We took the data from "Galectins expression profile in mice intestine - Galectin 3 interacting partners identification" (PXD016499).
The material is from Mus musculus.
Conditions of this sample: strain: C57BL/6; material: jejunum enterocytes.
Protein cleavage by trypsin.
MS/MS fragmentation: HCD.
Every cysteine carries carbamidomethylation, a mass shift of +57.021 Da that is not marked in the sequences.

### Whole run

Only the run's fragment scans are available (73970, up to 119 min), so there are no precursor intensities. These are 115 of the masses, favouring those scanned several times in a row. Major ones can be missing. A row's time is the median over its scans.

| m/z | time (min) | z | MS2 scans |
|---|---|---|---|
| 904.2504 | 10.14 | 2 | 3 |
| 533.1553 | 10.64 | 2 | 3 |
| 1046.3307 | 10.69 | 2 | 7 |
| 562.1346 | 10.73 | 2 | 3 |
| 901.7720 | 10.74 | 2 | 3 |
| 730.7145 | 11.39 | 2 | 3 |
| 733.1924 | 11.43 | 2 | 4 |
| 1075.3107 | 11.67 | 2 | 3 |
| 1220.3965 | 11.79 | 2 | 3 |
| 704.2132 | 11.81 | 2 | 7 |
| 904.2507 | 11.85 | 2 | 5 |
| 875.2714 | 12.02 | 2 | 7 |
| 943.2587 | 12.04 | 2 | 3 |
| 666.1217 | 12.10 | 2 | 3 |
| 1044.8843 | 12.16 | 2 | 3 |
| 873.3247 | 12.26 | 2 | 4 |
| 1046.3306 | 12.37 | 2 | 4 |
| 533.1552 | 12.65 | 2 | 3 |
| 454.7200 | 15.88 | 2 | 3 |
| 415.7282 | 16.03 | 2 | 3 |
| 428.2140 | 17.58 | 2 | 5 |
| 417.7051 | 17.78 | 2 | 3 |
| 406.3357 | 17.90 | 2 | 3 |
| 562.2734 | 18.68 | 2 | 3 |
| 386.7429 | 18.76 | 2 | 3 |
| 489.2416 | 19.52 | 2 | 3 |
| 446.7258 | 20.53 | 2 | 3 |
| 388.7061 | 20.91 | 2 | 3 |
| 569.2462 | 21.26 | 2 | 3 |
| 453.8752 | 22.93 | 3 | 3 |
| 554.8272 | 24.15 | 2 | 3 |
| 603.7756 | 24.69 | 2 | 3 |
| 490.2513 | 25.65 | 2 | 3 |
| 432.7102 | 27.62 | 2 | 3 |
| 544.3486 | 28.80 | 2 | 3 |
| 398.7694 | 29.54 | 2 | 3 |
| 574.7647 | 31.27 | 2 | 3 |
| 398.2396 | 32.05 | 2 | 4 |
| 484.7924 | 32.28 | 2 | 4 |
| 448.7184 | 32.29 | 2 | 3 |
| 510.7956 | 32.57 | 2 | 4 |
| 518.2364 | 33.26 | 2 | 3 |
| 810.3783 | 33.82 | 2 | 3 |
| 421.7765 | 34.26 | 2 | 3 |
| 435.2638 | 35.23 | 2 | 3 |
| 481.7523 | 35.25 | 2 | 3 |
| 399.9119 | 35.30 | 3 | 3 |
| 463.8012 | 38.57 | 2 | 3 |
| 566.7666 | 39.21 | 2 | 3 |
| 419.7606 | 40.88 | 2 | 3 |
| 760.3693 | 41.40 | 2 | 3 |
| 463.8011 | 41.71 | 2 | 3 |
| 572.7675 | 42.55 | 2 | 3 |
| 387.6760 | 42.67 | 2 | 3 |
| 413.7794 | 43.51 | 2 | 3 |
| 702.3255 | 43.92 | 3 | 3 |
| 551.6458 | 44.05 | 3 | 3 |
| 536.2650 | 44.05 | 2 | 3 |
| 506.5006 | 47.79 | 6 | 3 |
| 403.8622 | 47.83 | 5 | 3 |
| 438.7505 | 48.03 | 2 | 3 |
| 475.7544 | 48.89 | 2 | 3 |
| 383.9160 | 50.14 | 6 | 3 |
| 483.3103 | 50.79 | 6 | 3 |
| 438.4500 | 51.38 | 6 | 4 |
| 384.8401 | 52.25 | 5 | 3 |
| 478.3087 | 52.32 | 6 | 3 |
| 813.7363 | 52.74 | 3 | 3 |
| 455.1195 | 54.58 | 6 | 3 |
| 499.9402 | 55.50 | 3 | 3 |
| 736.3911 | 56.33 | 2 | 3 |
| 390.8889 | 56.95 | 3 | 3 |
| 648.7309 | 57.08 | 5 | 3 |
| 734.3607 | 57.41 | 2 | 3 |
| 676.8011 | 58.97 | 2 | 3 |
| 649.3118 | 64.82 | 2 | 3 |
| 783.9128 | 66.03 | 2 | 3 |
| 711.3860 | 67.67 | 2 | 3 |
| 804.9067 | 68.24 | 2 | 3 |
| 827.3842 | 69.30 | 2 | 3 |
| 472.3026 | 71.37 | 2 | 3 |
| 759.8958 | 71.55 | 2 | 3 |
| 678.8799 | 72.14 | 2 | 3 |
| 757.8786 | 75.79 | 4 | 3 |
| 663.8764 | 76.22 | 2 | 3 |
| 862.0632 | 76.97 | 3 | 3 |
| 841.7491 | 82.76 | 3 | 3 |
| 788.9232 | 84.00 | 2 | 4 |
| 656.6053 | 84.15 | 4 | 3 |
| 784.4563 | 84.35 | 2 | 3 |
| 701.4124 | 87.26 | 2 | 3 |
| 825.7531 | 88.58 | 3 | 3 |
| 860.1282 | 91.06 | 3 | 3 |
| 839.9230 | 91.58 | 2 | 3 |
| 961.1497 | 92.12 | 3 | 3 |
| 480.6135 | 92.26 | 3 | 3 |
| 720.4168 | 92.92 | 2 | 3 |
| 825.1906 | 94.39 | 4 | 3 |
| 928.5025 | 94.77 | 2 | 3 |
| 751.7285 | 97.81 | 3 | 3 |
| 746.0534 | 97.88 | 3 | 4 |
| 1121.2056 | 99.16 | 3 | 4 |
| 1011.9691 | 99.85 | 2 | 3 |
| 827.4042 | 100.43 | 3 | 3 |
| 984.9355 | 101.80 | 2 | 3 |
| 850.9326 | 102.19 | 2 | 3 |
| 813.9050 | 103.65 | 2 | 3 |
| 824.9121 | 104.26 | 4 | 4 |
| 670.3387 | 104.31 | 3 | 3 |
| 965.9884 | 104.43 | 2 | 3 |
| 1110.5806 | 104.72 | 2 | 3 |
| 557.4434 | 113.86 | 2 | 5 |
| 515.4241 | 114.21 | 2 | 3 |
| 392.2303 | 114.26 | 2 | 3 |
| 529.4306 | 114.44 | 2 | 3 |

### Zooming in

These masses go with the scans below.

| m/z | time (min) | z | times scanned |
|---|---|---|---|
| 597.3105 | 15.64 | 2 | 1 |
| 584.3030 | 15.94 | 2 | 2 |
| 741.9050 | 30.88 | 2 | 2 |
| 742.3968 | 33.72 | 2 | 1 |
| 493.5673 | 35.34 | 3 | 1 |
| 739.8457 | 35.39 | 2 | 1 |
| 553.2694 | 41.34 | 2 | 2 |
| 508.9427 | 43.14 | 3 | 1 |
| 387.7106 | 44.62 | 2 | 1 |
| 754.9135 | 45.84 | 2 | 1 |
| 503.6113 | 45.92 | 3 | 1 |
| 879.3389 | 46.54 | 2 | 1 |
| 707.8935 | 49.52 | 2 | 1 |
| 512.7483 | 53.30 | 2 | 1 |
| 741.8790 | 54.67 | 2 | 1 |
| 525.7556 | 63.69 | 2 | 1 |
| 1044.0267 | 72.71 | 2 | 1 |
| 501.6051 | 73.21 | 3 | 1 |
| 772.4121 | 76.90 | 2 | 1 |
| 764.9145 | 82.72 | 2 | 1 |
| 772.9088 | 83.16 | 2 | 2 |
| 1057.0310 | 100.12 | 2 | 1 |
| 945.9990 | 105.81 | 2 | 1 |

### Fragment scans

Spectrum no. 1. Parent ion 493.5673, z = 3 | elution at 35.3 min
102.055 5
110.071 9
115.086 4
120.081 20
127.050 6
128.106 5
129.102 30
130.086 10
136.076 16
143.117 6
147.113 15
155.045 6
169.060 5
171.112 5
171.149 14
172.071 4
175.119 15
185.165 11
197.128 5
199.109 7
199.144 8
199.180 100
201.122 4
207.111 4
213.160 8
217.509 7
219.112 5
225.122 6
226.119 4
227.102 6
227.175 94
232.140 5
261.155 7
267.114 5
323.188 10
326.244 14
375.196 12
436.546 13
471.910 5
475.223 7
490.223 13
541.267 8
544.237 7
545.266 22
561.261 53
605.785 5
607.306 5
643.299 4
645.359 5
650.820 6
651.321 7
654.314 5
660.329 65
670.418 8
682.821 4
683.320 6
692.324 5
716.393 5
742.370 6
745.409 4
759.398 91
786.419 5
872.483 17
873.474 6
Match: GNPESSFN[Deamidated]DKNLR (prob. 45%) / something else (prob. 55%)
Explained peaks: 175.119 y1 | 323.188 y5²⁺ | 541.267 y9²⁺ | 605.785 y10²⁺ | 654.314 y11²⁺ | 436.546 y11³⁺ | 172.071 b2 | 155.045 b2-NH3 | 102.055 imm(E) | 120.081 imm(F)

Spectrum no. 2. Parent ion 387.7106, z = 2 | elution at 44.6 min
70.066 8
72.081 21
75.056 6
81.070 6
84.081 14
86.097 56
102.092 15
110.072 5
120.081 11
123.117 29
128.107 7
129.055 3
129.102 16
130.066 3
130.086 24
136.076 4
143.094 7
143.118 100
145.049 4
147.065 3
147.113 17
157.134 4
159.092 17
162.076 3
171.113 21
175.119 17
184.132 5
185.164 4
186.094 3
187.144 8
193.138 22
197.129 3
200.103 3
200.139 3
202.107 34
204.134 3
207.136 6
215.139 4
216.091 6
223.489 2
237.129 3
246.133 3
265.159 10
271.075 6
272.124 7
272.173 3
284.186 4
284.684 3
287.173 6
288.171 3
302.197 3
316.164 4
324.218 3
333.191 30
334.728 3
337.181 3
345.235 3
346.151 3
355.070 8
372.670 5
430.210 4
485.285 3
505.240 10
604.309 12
Match: GIVGDWK (prob. 95%)
Explained peaks: 147.113 y1 | 333.191 y2 | 505.240 y4 | 604.309 y5 | 171.113 b2 | 129.102 y1-H2O | 130.086 y1-NH3 | 316.164 y2-NH3 | 430.210 y3-H2O | 143.118 a2 | 272.124 int VGD | 72.081 imm(V) | 84.081 imm(K-NH3) | 86.097 imm(L/I) | 159.092 imm(W)

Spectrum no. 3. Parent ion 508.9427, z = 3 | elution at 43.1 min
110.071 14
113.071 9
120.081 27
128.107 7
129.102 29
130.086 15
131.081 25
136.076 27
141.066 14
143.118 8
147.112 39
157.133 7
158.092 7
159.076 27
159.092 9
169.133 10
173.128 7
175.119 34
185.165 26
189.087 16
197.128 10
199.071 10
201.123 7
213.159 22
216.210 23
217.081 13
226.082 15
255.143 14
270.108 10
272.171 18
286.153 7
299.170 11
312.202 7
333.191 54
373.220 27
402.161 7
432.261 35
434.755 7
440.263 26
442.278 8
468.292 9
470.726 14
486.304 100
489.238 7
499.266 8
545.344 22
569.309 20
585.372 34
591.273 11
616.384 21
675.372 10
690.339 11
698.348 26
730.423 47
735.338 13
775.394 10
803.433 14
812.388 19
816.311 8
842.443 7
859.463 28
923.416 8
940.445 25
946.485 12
Match: [Acetyl]-RLQEENQVITPR (prob. 80%) / something else (prob. 20%)
Explained peaks: 175.119 y1 | 272.171 y2 | 373.220 y3 | 486.304 y4 | 585.372 y5 | 312.202 b2 | 440.263 b3 | 569.309 b4 | 698.348 b5 | 812.388 b6 | 940.445 b7 | 470.726 b7²⁺ | 158.092 y1-NH3 | 255.143 y2-NH3 | 468.292 y4-H2O | 923.416 b7-NH3

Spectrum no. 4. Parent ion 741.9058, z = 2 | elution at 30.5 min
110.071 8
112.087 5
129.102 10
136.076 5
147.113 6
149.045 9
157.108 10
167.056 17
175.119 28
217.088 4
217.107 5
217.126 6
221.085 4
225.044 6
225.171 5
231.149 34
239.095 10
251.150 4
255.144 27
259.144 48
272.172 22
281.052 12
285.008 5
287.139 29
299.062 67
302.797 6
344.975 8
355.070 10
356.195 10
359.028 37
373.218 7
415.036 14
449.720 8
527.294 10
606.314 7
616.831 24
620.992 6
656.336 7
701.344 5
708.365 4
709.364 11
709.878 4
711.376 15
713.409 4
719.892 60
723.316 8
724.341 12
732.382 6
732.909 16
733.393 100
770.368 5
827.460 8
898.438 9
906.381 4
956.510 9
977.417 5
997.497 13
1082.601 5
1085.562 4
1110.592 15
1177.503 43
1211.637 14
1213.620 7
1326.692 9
Match: RLQEENQVITPR (prob. 99%)
Explained peaks: 175.119 y1 | 272.172 y2 | 373.218 y3 | 827.460 y7 | 956.510 y8 | 1085.562 y9 | 1213.620 y10 | 1326.692 y11 | 527.294 b4 | 656.336 b5 | 770.368 b6 | 898.438 b7 | 449.720 b7²⁺ | 997.497 b8 | 1110.592 b9 | 1211.637 b10 | 606.314 b10²⁺ | 157.108 y1-H2O | 255.144 y2-NH3 | 356.195 y3-NH3 | 732.909 precursor-H2O²⁺ | 733.393 precursor-NH3²⁺ | 112.087 imm(R-NH3)

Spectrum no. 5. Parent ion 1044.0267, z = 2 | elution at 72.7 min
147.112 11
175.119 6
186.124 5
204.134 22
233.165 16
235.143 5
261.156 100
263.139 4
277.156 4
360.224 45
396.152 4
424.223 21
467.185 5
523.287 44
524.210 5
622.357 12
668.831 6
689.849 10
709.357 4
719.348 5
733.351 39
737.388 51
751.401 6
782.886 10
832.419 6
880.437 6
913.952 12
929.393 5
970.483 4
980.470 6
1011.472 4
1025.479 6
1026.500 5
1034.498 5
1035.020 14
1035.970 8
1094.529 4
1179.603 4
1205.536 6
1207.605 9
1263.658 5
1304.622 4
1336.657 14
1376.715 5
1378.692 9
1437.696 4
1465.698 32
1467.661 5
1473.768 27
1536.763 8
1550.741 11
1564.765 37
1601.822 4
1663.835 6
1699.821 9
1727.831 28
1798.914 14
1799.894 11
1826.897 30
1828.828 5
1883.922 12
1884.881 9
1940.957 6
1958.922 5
Match: FLYLGDDRNIEEVYVGGK (prob. 99%)
Explained peaks: 147.112 y1 | 204.134 y2 | 360.224 y4 | 523.287 y5 | 622.357 y6 | 751.401 y7 | 880.437 y8 | 1263.658 y11 | 1378.692 y12 | 689.849 y12²⁺ | 1550.741 y14 | 1663.835 y15 | 832.419 y15²⁺ | 970.483 y17²⁺ | 261.156 b2 | 424.223 b3 | 709.357 b6 | 980.470 b8 | 1094.529 b9 | 1207.605 b10 | 1336.657 b11 | 668.831 b11²⁺ | 1465.698 b12 | 733.351 b12²⁺ | 1564.765 b13 | 782.886 b13²⁺ | 1727.831 b14 | 1826.897 b15 | 913.952 b15²⁺ | 1883.922 b16 | 1940.957 b17 | 186.124 y2-H2O | 233.165 a2 | 1437.696 a12 | 1536.763 a13 | 1035.020 precursor-H2O²⁺ | 235.143 int VY-CO | 263.139 int VY | 277.156 int LY

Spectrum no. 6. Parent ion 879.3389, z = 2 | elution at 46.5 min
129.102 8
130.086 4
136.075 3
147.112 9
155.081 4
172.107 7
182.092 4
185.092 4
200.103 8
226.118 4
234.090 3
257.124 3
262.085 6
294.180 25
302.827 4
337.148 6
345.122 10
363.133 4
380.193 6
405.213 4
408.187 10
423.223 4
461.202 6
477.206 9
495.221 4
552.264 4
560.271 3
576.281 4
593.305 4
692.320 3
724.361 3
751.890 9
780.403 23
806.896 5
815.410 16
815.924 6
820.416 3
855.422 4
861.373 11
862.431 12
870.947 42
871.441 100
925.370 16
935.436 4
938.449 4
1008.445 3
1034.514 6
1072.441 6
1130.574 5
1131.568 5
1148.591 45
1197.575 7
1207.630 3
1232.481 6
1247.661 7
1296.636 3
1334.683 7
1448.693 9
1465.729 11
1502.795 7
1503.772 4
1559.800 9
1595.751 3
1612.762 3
Match: CTTYCFPCTSDM[Oxidation]AK (prob. 90%)
Explained peaks: 147.112 y1 | 925.370 y8 | 1072.441 y9 | 1232.481 y10 | 262.085 b2 | 363.133 b3 | 129.102 y1-H2O | 130.086 y1-NH3 | 861.373 y8-CH4SO | 1008.445 y9-CH4SO | 345.122 b3-H2O | 234.090 a2 | 136.075 imm(Y)
Probable second peptide in the scan: QAGPASVPLRTEEEFK [z=2] - 200.103 b2 | 257.124 b3 | 294.180 y2 | 423.223 y3 | 552.264 y4 | 1148.591 y9 | 1247.661 y10 | 1334.683 y11 | 1465.729 b14 | 1559.800 y14

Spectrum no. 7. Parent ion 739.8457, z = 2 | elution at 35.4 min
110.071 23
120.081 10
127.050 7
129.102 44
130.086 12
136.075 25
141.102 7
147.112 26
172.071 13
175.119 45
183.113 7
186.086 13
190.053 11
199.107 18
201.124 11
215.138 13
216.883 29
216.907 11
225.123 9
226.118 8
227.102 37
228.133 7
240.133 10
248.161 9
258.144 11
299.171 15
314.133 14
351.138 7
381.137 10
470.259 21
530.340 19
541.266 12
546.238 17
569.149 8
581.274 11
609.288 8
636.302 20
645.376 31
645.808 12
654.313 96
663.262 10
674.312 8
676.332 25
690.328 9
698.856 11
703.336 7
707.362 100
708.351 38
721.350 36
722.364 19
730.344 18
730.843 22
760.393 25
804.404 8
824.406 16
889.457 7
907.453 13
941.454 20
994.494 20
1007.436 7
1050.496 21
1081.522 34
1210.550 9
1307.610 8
Match: GNPESSFN[Deamidated]DKNLR (prob. 99%)
Explained peaks: 175.119 y1 | 530.340 y4 | 760.393 y6 | 907.453 y7 | 994.494 y8 | 1081.522 y9 | 541.266 y9²⁺ | 1307.610 y11 | 654.313 y11²⁺ | 172.071 b2 | 889.457 y7-H2O | 645.808 y11-NH3²⁺ | 381.137 b4-NH3 | 730.843 precursor-H2O²⁺ | 314.133 int PES | 663.262 int PESSFN[Deamidated] | 120.081 imm(F)

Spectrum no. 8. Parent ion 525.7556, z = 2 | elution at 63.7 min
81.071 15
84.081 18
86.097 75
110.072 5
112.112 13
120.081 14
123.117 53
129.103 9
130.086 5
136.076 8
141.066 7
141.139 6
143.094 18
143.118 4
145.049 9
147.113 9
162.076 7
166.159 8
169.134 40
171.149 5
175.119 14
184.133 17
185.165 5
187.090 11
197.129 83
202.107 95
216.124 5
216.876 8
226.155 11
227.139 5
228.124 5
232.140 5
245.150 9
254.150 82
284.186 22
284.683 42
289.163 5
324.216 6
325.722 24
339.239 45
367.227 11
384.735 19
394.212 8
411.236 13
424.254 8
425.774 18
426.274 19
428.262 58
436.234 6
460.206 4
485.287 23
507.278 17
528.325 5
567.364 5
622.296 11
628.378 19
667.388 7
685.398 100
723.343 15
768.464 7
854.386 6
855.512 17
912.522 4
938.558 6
Match: [Delta:H(2)C(2)]-LGMTDAFGGR (prob. 70%) / something else (prob. 30%)
Explained peaks: 175.119 y1 | 232.140 y2 | 289.163 y3 | 436.234 y4 | 622.296 y6 | 723.343 y7 | 854.386 y8 | 197.129 b2 | 112.112 a1 | 169.134 a2 | 86.097 imm(L/I) | 120.081 imm(F)

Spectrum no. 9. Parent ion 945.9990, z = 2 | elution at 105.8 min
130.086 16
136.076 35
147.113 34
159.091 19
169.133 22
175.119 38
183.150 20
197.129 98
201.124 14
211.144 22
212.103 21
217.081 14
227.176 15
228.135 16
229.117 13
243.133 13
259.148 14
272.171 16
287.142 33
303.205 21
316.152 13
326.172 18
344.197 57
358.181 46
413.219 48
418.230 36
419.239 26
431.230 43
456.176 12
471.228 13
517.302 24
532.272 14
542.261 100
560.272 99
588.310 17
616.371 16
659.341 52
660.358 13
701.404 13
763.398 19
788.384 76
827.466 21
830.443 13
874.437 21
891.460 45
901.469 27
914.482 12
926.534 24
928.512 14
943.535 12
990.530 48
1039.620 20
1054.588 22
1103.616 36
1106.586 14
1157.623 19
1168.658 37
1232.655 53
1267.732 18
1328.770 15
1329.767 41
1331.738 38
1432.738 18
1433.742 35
Match: [Delta:H(2)C(2)]-LGFSEVELVQM[Oxidation]VVDGVK (prob. 90%)
Explained peaks: 147.113 y1 | 303.205 y3 | 418.230 y4 | 517.302 y5 | 616.371 y6 | 763.398 y7 | 891.460 y8 | 990.530 y9 | 1103.616 y10 | 1232.655 y11 | 1331.738 y12 | 197.129 b2 | 344.197 b3 | 431.230 b4 | 560.272 b5 | 659.341 b6 | 788.384 b7 | 901.469 b8 | 130.086 y1-NH3 | 827.466 y8-CH4SO | 874.437 y8-NH3 | 926.534 y9-CH4SO | 1039.620 y10-CH4SO | 1168.658 y11-CH4SO | 1267.732 y12-CH4SO | 413.219 b4-H2O | 542.261 b5-H2O | 169.133 a2 | 201.124 int EV-CO | 217.081 int SE | 228.135 int VQ | 229.117 int EV | 243.133 int EL | 316.152 int SEV

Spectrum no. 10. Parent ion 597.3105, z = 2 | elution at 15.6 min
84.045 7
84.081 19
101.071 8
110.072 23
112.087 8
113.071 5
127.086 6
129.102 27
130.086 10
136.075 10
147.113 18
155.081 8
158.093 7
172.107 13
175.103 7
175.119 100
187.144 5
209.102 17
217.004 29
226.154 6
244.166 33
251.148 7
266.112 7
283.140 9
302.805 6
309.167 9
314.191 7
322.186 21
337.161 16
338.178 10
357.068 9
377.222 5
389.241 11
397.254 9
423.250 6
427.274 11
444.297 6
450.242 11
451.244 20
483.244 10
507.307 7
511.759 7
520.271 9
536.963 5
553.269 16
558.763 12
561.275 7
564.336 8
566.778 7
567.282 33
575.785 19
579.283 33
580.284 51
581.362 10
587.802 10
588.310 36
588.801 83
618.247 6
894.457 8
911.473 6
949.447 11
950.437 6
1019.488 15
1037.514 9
Match: [Delta:H(2)C(2)]-QQSNEHLRR (prob. 90%)
Explained peaks: 175.119 y1 | 444.297 y3 | 581.362 y4 | 911.473 y7 | 520.271 y8²⁺ | 155.081 b1 | 283.140 b2 | 1019.488 b8 | 158.093 y1-NH3 | 314.191 y2-NH3 | 427.274 y3-NH3 | 564.336 y4-NH3 | 894.457 y7-NH3 | 511.759 y8-NH3²⁺ | 266.112 b2-NH3 | 127.086 a1 | 588.310 precursor-H2O²⁺ | 588.801 precursor-NH3²⁺ | 84.045 imm(E-H2O) | 101.071 imm(Q) | 110.072 imm(H) | 112.087 imm(R-NH3)

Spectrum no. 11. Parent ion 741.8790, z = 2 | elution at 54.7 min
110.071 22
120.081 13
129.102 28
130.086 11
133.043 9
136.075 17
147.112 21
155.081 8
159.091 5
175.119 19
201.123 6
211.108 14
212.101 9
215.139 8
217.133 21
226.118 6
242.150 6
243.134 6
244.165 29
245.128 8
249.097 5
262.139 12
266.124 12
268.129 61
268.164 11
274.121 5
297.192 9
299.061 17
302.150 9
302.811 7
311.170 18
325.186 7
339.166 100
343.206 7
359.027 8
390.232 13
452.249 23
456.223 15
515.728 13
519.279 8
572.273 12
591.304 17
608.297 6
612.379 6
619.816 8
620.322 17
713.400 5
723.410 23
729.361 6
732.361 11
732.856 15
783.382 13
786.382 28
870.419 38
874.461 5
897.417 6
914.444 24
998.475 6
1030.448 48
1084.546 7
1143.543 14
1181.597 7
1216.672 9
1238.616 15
Match: [Delta:H(2)C(2)]-AFGPGLQGGNAGSPAR (prob. 85%) / something else (prob. 15%)
Explained peaks: 175.119 y1 | 343.206 y3 | 729.361 y8 | 786.382 y9 | 914.444 y10 | 1084.546 y12 | 1181.597 y13 | 591.304 y13²⁺ | 1238.616 y14 | 619.816 y14²⁺ | 245.128 b2 | 302.150 b3 | 456.223 b5 | 897.417 y10-NH3 | 217.133 a2 | 212.101 int GPG | 268.164 int PGL | 325.186 int GPGL | 120.081 imm(F)

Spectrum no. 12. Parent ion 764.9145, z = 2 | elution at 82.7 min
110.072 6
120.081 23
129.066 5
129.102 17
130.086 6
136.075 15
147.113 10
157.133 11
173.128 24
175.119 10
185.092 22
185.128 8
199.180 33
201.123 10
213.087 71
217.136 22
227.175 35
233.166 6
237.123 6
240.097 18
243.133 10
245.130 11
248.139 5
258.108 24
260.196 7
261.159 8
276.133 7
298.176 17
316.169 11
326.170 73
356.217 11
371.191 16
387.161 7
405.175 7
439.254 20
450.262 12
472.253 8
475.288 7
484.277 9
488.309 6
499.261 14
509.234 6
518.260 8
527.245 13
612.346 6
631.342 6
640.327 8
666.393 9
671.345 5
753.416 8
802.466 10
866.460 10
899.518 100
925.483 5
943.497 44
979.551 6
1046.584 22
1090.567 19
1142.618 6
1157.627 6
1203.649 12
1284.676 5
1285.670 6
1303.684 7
Match: [Delta:H(2)C(2)]-DAILFPSFIHSQK (prob. 40%) / [Delta:H(2)C(2)]-DALLFPSFIHSQK (prob. 40%) / something else (prob. 20%)
The I/L forms fit the peaks equally well.
Explained peaks (best match): 147.113 y1 | 499.261 y4 | 612.346 y5 | 943.497 y8 | 472.253 y8²⁺ | 1090.567 y9 | 1203.649 y10 | 213.087 b2 | 326.170 b3 | 439.254 b4 | 129.102 y1-H2O | 130.086 y1-NH3 | 925.483 y8-H2O | 185.092 a2 | 298.176 a3 | 110.072 imm(H) | 120.081 imm(F)

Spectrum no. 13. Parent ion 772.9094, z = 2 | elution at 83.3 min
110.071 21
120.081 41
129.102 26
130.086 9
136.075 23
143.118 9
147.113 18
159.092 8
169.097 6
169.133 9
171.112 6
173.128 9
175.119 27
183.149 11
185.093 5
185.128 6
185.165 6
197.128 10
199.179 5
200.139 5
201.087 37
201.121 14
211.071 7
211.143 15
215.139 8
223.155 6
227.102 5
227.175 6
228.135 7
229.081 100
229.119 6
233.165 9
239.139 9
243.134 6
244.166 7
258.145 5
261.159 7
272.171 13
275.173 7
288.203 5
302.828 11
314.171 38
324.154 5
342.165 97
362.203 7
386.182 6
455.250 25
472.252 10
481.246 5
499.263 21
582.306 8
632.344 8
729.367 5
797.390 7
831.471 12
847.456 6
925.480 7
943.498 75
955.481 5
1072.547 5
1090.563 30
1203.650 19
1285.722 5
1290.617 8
Match: [Acetyl]-DAILFPSFIHSQK (prob. 40%) / [Acetyl]-DALLFPSFIHSQK (prob. 40%) / something else (prob. 20%)
The I/L forms fit the peaks equally well.
Explained peaks (best match): 147.113 y1 | 275.173 y2 | 362.203 y3 | 499.263 y4 | 943.498 y8 | 472.252 y8²⁺ | 1090.563 y9 | 1203.650 y10 | 229.081 b2 | 342.165 b3 | 455.250 b4 | 129.102 y1-H2O | 130.086 y1-NH3 | 258.145 y2-NH3 | 481.246 y4-H2O | 925.480 y8-H2O | 1072.547 y9-H2O | 211.071 b2-H2O | 324.154 b3-H2O | 201.087 a2 | 314.171 a3 | 185.093 int PS | 185.128 int AI | 199.179 int IL-CO | 227.175 int IL | 233.165 int LF-CO | 261.159 int LF | 582.306 int PSFIH | 110.071 imm(H) | 120.081 imm(F)

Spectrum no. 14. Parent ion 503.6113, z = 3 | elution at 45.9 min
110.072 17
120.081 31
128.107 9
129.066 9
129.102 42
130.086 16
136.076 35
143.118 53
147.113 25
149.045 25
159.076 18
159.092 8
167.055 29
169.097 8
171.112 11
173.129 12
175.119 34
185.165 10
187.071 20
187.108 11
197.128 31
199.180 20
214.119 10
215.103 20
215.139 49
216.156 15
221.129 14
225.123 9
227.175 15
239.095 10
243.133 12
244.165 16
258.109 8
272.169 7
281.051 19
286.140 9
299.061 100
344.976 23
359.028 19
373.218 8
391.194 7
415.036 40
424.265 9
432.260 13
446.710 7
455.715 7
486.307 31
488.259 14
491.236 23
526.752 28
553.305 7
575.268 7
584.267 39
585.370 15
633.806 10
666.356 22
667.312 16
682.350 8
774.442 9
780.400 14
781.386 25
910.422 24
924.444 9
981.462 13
Match: [Delta:H(2)C(2)]-RLQEENQVITPR (prob. 35%) / something else (prob. 65%)
Explained peaks: 175.119 y1 | 272.169 y2 | 373.218 y3 | 486.307 y4 | 585.370 y5 | 424.265 b3 | 553.305 b4 | 682.350 b5 | 924.444 b7

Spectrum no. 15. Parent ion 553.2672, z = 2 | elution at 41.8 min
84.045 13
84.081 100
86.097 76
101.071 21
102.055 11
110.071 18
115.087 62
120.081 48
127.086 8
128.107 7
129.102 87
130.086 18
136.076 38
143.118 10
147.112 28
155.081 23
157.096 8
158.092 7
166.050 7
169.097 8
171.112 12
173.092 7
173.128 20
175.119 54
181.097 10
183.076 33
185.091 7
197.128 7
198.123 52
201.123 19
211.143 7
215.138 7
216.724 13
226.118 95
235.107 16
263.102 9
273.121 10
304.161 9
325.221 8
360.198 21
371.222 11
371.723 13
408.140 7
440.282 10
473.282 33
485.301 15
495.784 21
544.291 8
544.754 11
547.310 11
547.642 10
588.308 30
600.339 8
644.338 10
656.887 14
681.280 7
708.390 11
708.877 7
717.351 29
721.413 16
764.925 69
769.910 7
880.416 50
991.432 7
Match: [Delta:H(2)C(2)]-AQYEDIANR (prob. 85%) / something else (prob. 15%)
Explained peaks: 175.119 y1 | 360.198 y3 | 473.282 y4 | 588.308 y5 | 717.351 y6 | 880.416 y7 | 226.118 b2 | 158.092 y1-NH3 | 198.123 a2 | 544.754 precursor-NH3²⁺ | 408.140 int YED | 84.045 imm(E-H2O) | 86.097 imm(L/I) | 101.071 imm(Q) | 102.055 imm(E) | 136.076 imm(Y)

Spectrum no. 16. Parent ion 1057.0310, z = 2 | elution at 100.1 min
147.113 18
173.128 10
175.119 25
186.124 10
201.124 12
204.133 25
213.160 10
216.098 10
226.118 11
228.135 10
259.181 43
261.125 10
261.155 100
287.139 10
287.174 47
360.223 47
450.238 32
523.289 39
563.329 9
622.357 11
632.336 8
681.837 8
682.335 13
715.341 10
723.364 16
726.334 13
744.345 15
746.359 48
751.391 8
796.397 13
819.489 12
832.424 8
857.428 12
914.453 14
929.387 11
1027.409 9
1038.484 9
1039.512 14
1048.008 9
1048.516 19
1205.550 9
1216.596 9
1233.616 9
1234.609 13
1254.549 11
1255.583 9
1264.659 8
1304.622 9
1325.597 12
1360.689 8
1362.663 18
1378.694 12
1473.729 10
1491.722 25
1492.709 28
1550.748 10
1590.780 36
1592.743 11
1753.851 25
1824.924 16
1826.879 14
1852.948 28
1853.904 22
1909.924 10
Relative to scan 5, this peptide measures about 26.01 Da heavier. Recurring here: scan 5's y2, y4, y5, y6, y7, y12, y14 and y15²⁺. Moved by the same mass, divided by the ion's charge: that scan's b3 to 450.238, b10 to 1233.616, b11 to 1362.663, b11²⁺ to 681.837, b12 to 1491.722.
Match: [Delta:H(2)C(2)]-FLYLGDDRNIEEVYVGGK (prob. 70%) / something else (prob. 30%)
Explained peaks: 147.113 y1 | 204.133 y2 | 261.155 y3 | 360.223 y4 | 523.289 y5 | 622.357 y6 | 751.391 y7 | 632.336 y11²⁺ | 1378.694 y12 | 1550.748 y14 | 832.424 y15²⁺ | 1826.879 y16 | 287.174 b2 | 450.238 b3 | 563.329 b4 | 1233.616 b10 | 1362.663 b11 | 681.837 b11²⁺ | 1491.722 b12 | 746.359 b12²⁺ | 1590.780 b13 | 1753.851 b14 | 1909.924 b16 | 186.124 y2-H2O | 1360.689 y12-H2O | 1216.596 b10-NH3 | 259.181 a2 | 1048.008 precursor-H2O²⁺ | 1048.516 precursor-NH3²⁺ | 228.135 int NI | 682.335 b11²⁺ M+1

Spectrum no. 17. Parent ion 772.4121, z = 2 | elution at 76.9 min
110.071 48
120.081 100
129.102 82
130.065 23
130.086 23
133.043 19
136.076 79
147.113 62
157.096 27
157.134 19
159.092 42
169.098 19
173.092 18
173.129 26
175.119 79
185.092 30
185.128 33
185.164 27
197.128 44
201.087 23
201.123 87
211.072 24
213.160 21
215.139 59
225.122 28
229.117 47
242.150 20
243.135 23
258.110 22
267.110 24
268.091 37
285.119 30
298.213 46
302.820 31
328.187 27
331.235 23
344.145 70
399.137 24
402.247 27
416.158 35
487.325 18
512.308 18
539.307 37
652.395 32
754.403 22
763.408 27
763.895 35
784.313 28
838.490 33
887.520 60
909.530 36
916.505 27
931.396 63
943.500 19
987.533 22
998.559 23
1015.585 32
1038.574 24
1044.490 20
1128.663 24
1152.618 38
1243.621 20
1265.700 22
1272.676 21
Match: [Acetyl]-QNMLQGTEIGVLAK (prob. 85%) / something else (prob. 15%)
Explained peaks: 147.113 y1 | 331.235 y3 | 487.325 y5 | 887.520 y9 | 1015.585 y10 | 1128.663 y11 | 285.119 b2 | 416.158 b3 | 129.102 y1-H2O | 130.086 y1-NH3 | 201.123 y2-NH3 | 998.559 y10-NH3 | 267.110 b2-H2O | 268.091 b2-NH3 | 399.137 b3-NH3 | 763.408 precursor-H2O²⁺ | 763.895 precursor-NH3²⁺

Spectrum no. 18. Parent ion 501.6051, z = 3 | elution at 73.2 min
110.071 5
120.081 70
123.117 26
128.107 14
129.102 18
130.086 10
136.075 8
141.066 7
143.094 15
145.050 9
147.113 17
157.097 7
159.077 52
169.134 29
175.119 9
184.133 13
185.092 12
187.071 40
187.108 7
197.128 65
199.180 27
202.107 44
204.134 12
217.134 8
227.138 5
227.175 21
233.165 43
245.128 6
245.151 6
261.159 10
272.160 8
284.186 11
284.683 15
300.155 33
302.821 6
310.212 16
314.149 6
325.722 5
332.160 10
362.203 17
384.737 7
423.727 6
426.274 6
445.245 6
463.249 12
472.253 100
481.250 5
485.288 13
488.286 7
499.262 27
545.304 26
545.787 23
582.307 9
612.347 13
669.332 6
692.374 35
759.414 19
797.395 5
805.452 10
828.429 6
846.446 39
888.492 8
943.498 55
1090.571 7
Match: DAILFPSFIHSQK (prob. 50%) / DALLFPSFIHSQK (prob. 50%)
The I/L forms fit the peaks equally well.
Explained peaks (best match): 147.113 y1 | 362.203 y3 | 499.262 y4 | 612.347 y5 | 759.414 y6 | 846.446 y7 | 423.727 y7²⁺ | 943.498 y8 | 472.253 y8²⁺ | 1090.571 y9 | 545.787 y9²⁺ | 187.071 b2 | 300.155 b3 | 129.102 y1-H2O | 130.086 y1-NH3 | 481.250 y4-H2O | 828.429 y7-H2O | 463.249 y8-H2O²⁺ | 159.077 a2 | 272.160 a3 | 157.097 int PS-CO | 185.092 int PS | 199.180 int IL-CO | 217.134 int FP-CO | 227.175 int IL | 233.165 int LF-CO | 245.128 int FP | 261.159 int LF | 314.149 int FPS-H2O | 332.160 int FPS | 445.245 int LFPS | 582.307 int PSFIH | 669.332 int PSFIHS | 110.071 imm(H) | 120.081 imm(F)

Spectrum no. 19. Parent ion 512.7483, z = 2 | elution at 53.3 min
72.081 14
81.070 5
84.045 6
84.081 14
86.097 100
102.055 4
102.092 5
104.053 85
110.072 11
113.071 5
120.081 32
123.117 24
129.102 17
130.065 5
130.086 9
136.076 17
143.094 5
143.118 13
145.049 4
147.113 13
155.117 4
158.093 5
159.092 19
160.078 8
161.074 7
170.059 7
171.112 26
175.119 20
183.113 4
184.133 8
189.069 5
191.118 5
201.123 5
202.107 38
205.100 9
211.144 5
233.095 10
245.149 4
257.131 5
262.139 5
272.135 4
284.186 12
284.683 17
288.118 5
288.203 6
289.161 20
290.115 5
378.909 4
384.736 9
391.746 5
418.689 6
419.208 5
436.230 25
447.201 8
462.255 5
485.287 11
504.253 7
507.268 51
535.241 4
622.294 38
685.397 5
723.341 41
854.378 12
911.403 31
Match: LGMTDAFGGR (prob. 99%)
Explained peaks: 175.119 y1 | 289.161 y3 | 436.230 y4 | 507.268 y5 | 622.294 y6 | 723.341 y7 | 854.378 y8 | 911.403 y9 | 171.112 b2 | 158.093 y1-NH3 | 272.135 y3-NH3 | 419.208 y4-NH3 | 418.689 y8-H2O²⁺ | 447.201 y9-H2O²⁺ | 143.118 a2 | 161.074 int GM-CO | 189.069 int GM | 205.100 int MT-CO | 233.095 int MT | 288.118 int TDA | 290.115 int GMT | 86.097 imm(L/I) | 104.053 imm(M) | 120.081 imm(F)

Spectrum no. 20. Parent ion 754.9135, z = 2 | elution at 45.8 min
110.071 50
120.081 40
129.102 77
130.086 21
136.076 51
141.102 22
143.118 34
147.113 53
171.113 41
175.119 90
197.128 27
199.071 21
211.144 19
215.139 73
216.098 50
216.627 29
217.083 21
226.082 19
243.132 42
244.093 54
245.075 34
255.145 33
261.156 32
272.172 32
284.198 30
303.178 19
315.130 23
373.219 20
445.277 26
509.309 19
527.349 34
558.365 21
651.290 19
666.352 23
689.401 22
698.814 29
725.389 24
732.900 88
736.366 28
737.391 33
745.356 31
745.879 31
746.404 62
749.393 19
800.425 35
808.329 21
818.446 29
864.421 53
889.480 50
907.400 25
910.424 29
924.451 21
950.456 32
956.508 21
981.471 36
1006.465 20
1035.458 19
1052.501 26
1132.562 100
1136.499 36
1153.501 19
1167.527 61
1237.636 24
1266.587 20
Match: no reliable match

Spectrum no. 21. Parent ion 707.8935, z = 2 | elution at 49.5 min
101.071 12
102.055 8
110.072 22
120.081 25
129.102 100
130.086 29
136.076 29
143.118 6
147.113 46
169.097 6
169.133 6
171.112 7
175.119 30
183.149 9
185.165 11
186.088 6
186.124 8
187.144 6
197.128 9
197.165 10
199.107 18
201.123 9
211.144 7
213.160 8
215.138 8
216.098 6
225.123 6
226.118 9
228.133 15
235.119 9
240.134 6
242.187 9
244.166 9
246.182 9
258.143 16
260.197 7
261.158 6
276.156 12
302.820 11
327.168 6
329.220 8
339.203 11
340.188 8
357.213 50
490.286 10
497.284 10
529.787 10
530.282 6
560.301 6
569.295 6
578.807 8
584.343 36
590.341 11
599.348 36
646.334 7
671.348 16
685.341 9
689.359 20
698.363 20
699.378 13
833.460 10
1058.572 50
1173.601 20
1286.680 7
Match: KIDPQTLETLEK (prob. 99%)
Explained peaks: 147.113 y1 | 276.156 y2 | 490.286 y4 | 833.460 y7 | 1058.572 y9 | 529.787 y9²⁺ | 1173.601 y10 | 1286.680 y11 | 242.187 b2 | 357.213 b3 | 129.102 y1-H2O | 130.086 y1-NH3 | 258.143 y2-H2O | 339.203 b3-H2O | 340.188 b3-NH3 | 329.220 a3 | 699.378 precursor-NH3²⁺ | 327.168 int PQT | 569.295 int PQTLE | 101.071 imm(Q) | 102.055 imm(E)

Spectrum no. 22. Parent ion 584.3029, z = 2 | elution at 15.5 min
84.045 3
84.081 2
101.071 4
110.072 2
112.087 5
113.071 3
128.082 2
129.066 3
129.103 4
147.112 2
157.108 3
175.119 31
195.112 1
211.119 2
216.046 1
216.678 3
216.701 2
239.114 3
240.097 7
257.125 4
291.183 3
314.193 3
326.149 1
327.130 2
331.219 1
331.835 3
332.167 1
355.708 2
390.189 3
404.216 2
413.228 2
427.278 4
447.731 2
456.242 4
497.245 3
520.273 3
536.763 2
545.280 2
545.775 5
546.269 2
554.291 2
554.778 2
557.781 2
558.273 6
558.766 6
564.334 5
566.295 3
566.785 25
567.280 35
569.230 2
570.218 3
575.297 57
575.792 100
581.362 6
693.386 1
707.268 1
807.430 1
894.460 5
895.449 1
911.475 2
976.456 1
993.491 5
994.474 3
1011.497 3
Against scan 10, the neutral mass is about 26.02 Da lighter. Shared peaks include that scan's y1, y4, y7 and y8²⁺. Moved by the same mass: that scan's b2 to 257.125, b8 to 993.491.
Match: QQSNEHLRR (prob. 99%)
Explained peaks: 175.119 y1 | 331.219 y2 | 581.362 y4 | 291.183 y4²⁺ | 355.708 y5²⁺ | 911.475 y7 | 456.242 y7²⁺ | 520.273 y8²⁺ | 257.125 b2 | 993.491 b8 | 497.245 b8²⁺ | 157.108 y1-H2O | 314.193 y2-NH3 | 427.278 y3-NH3 | 564.334 y4-NH3 | 693.386 y5-NH3 | 807.430 y6-NH3 | 404.216 y6-NH3²⁺ | 894.460 y7-NH3 | 447.731 y7-NH3²⁺ | 239.114 b2-H2O | 240.097 b2-NH3 | 326.149 b3-H2O | 327.130 b3-NH3 | 569.230 b5-H2O | 570.218 b5-NH3 | 707.268 b6-NH3 | 976.456 b8-NH3 | 101.071 a1 | 575.297 precursor-H2O²⁺ | 575.792 precursor-NH3²⁺ | 84.045 imm(E-H2O) | 110.072 imm(H) | 112.087 imm(R-NH3)

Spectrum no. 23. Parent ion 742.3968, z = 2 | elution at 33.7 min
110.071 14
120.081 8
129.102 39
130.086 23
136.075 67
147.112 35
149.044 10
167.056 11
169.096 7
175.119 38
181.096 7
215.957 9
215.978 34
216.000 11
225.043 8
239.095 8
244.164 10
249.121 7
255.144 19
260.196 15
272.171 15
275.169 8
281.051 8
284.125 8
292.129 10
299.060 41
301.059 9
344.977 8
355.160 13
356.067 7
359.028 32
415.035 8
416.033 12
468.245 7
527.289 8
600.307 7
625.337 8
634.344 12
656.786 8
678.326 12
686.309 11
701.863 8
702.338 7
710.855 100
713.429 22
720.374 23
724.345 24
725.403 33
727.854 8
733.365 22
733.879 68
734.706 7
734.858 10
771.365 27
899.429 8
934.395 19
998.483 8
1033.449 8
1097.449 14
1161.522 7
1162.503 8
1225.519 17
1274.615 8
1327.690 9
Relative to scan 4, the neutral mass is about 0.98 Da heavier. Recurring here: that scan's b4, y1 and y2. Shifted by that mass: scan 4's b6 to 771.365, b7 to 899.429, b8 to 998.483, y11 to 1327.690.
Match: RLQEEN[Deamidated]QVITPR (prob. 95%)
Explained peaks: 175.119 y1 | 272.171 y2 | 713.429 y6 | 1327.690 y11 | 527.289 b4 | 771.365 b6 | 899.429 b7 | 998.483 b8 | 255.144 y2-NH3 | 733.879 precursor-NH3²⁺

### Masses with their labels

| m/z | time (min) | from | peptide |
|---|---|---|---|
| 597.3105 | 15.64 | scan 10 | [Delta:H(2)C(2)]-QQSNEHLRR |
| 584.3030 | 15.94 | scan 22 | QQSNEHLRR |
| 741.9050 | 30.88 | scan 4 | RLQEENQVITPR |
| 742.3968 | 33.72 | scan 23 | RLQEEN[Deamidated]QVITPR |
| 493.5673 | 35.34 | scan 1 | GNPESSFN[Deamidated]DKNLR (only a guess) |
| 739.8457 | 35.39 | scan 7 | GNPESSFN[Deamidated]DKNLR |
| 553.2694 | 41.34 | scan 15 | [Delta:H(2)C(2)]-AQYEDIANR |
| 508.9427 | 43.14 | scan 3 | [Acetyl]-RLQEENQVITPR (uncertain) |
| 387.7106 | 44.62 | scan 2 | GIVGDWK |
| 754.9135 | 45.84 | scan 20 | not assigned |
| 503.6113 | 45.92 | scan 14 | [Delta:H(2)C(2)]-RLQEENQVITPR (only a guess) |
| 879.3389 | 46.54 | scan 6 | CTTYCFPCTSDM[Oxidation]AK |
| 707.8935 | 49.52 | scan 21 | KIDPQTLETLEK |
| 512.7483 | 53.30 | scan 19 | LGMTDAFGGR |
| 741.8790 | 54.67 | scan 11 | [Delta:H(2)C(2)]-AFGPGLQGGNAGSPAR |
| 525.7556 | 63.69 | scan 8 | [Delta:H(2)C(2)]-LGMTDAFGGR (uncertain) |
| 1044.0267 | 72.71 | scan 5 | FLYLGDDRNIEEVYVGGK |
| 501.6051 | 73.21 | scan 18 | DAILFPSFIHSQK (I or L uncertain) |
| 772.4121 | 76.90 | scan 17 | [Acetyl]-QNMLQGTEIGVLAK |
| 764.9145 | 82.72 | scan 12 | [Delta:H(2)C(2)]-DAILFPSFIHSQK (only a guess) |
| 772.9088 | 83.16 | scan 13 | [Acetyl]-DAILFPSFIHSQK (only a guess) |
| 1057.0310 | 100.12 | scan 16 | [Delta:H(2)C(2)]-FLYLGDDRNIEEVYVGGK (uncertain) |
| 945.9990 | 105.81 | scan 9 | [Delta:H(2)C(2)]-LGFSEVELVQM[Oxidation]VVDGVK |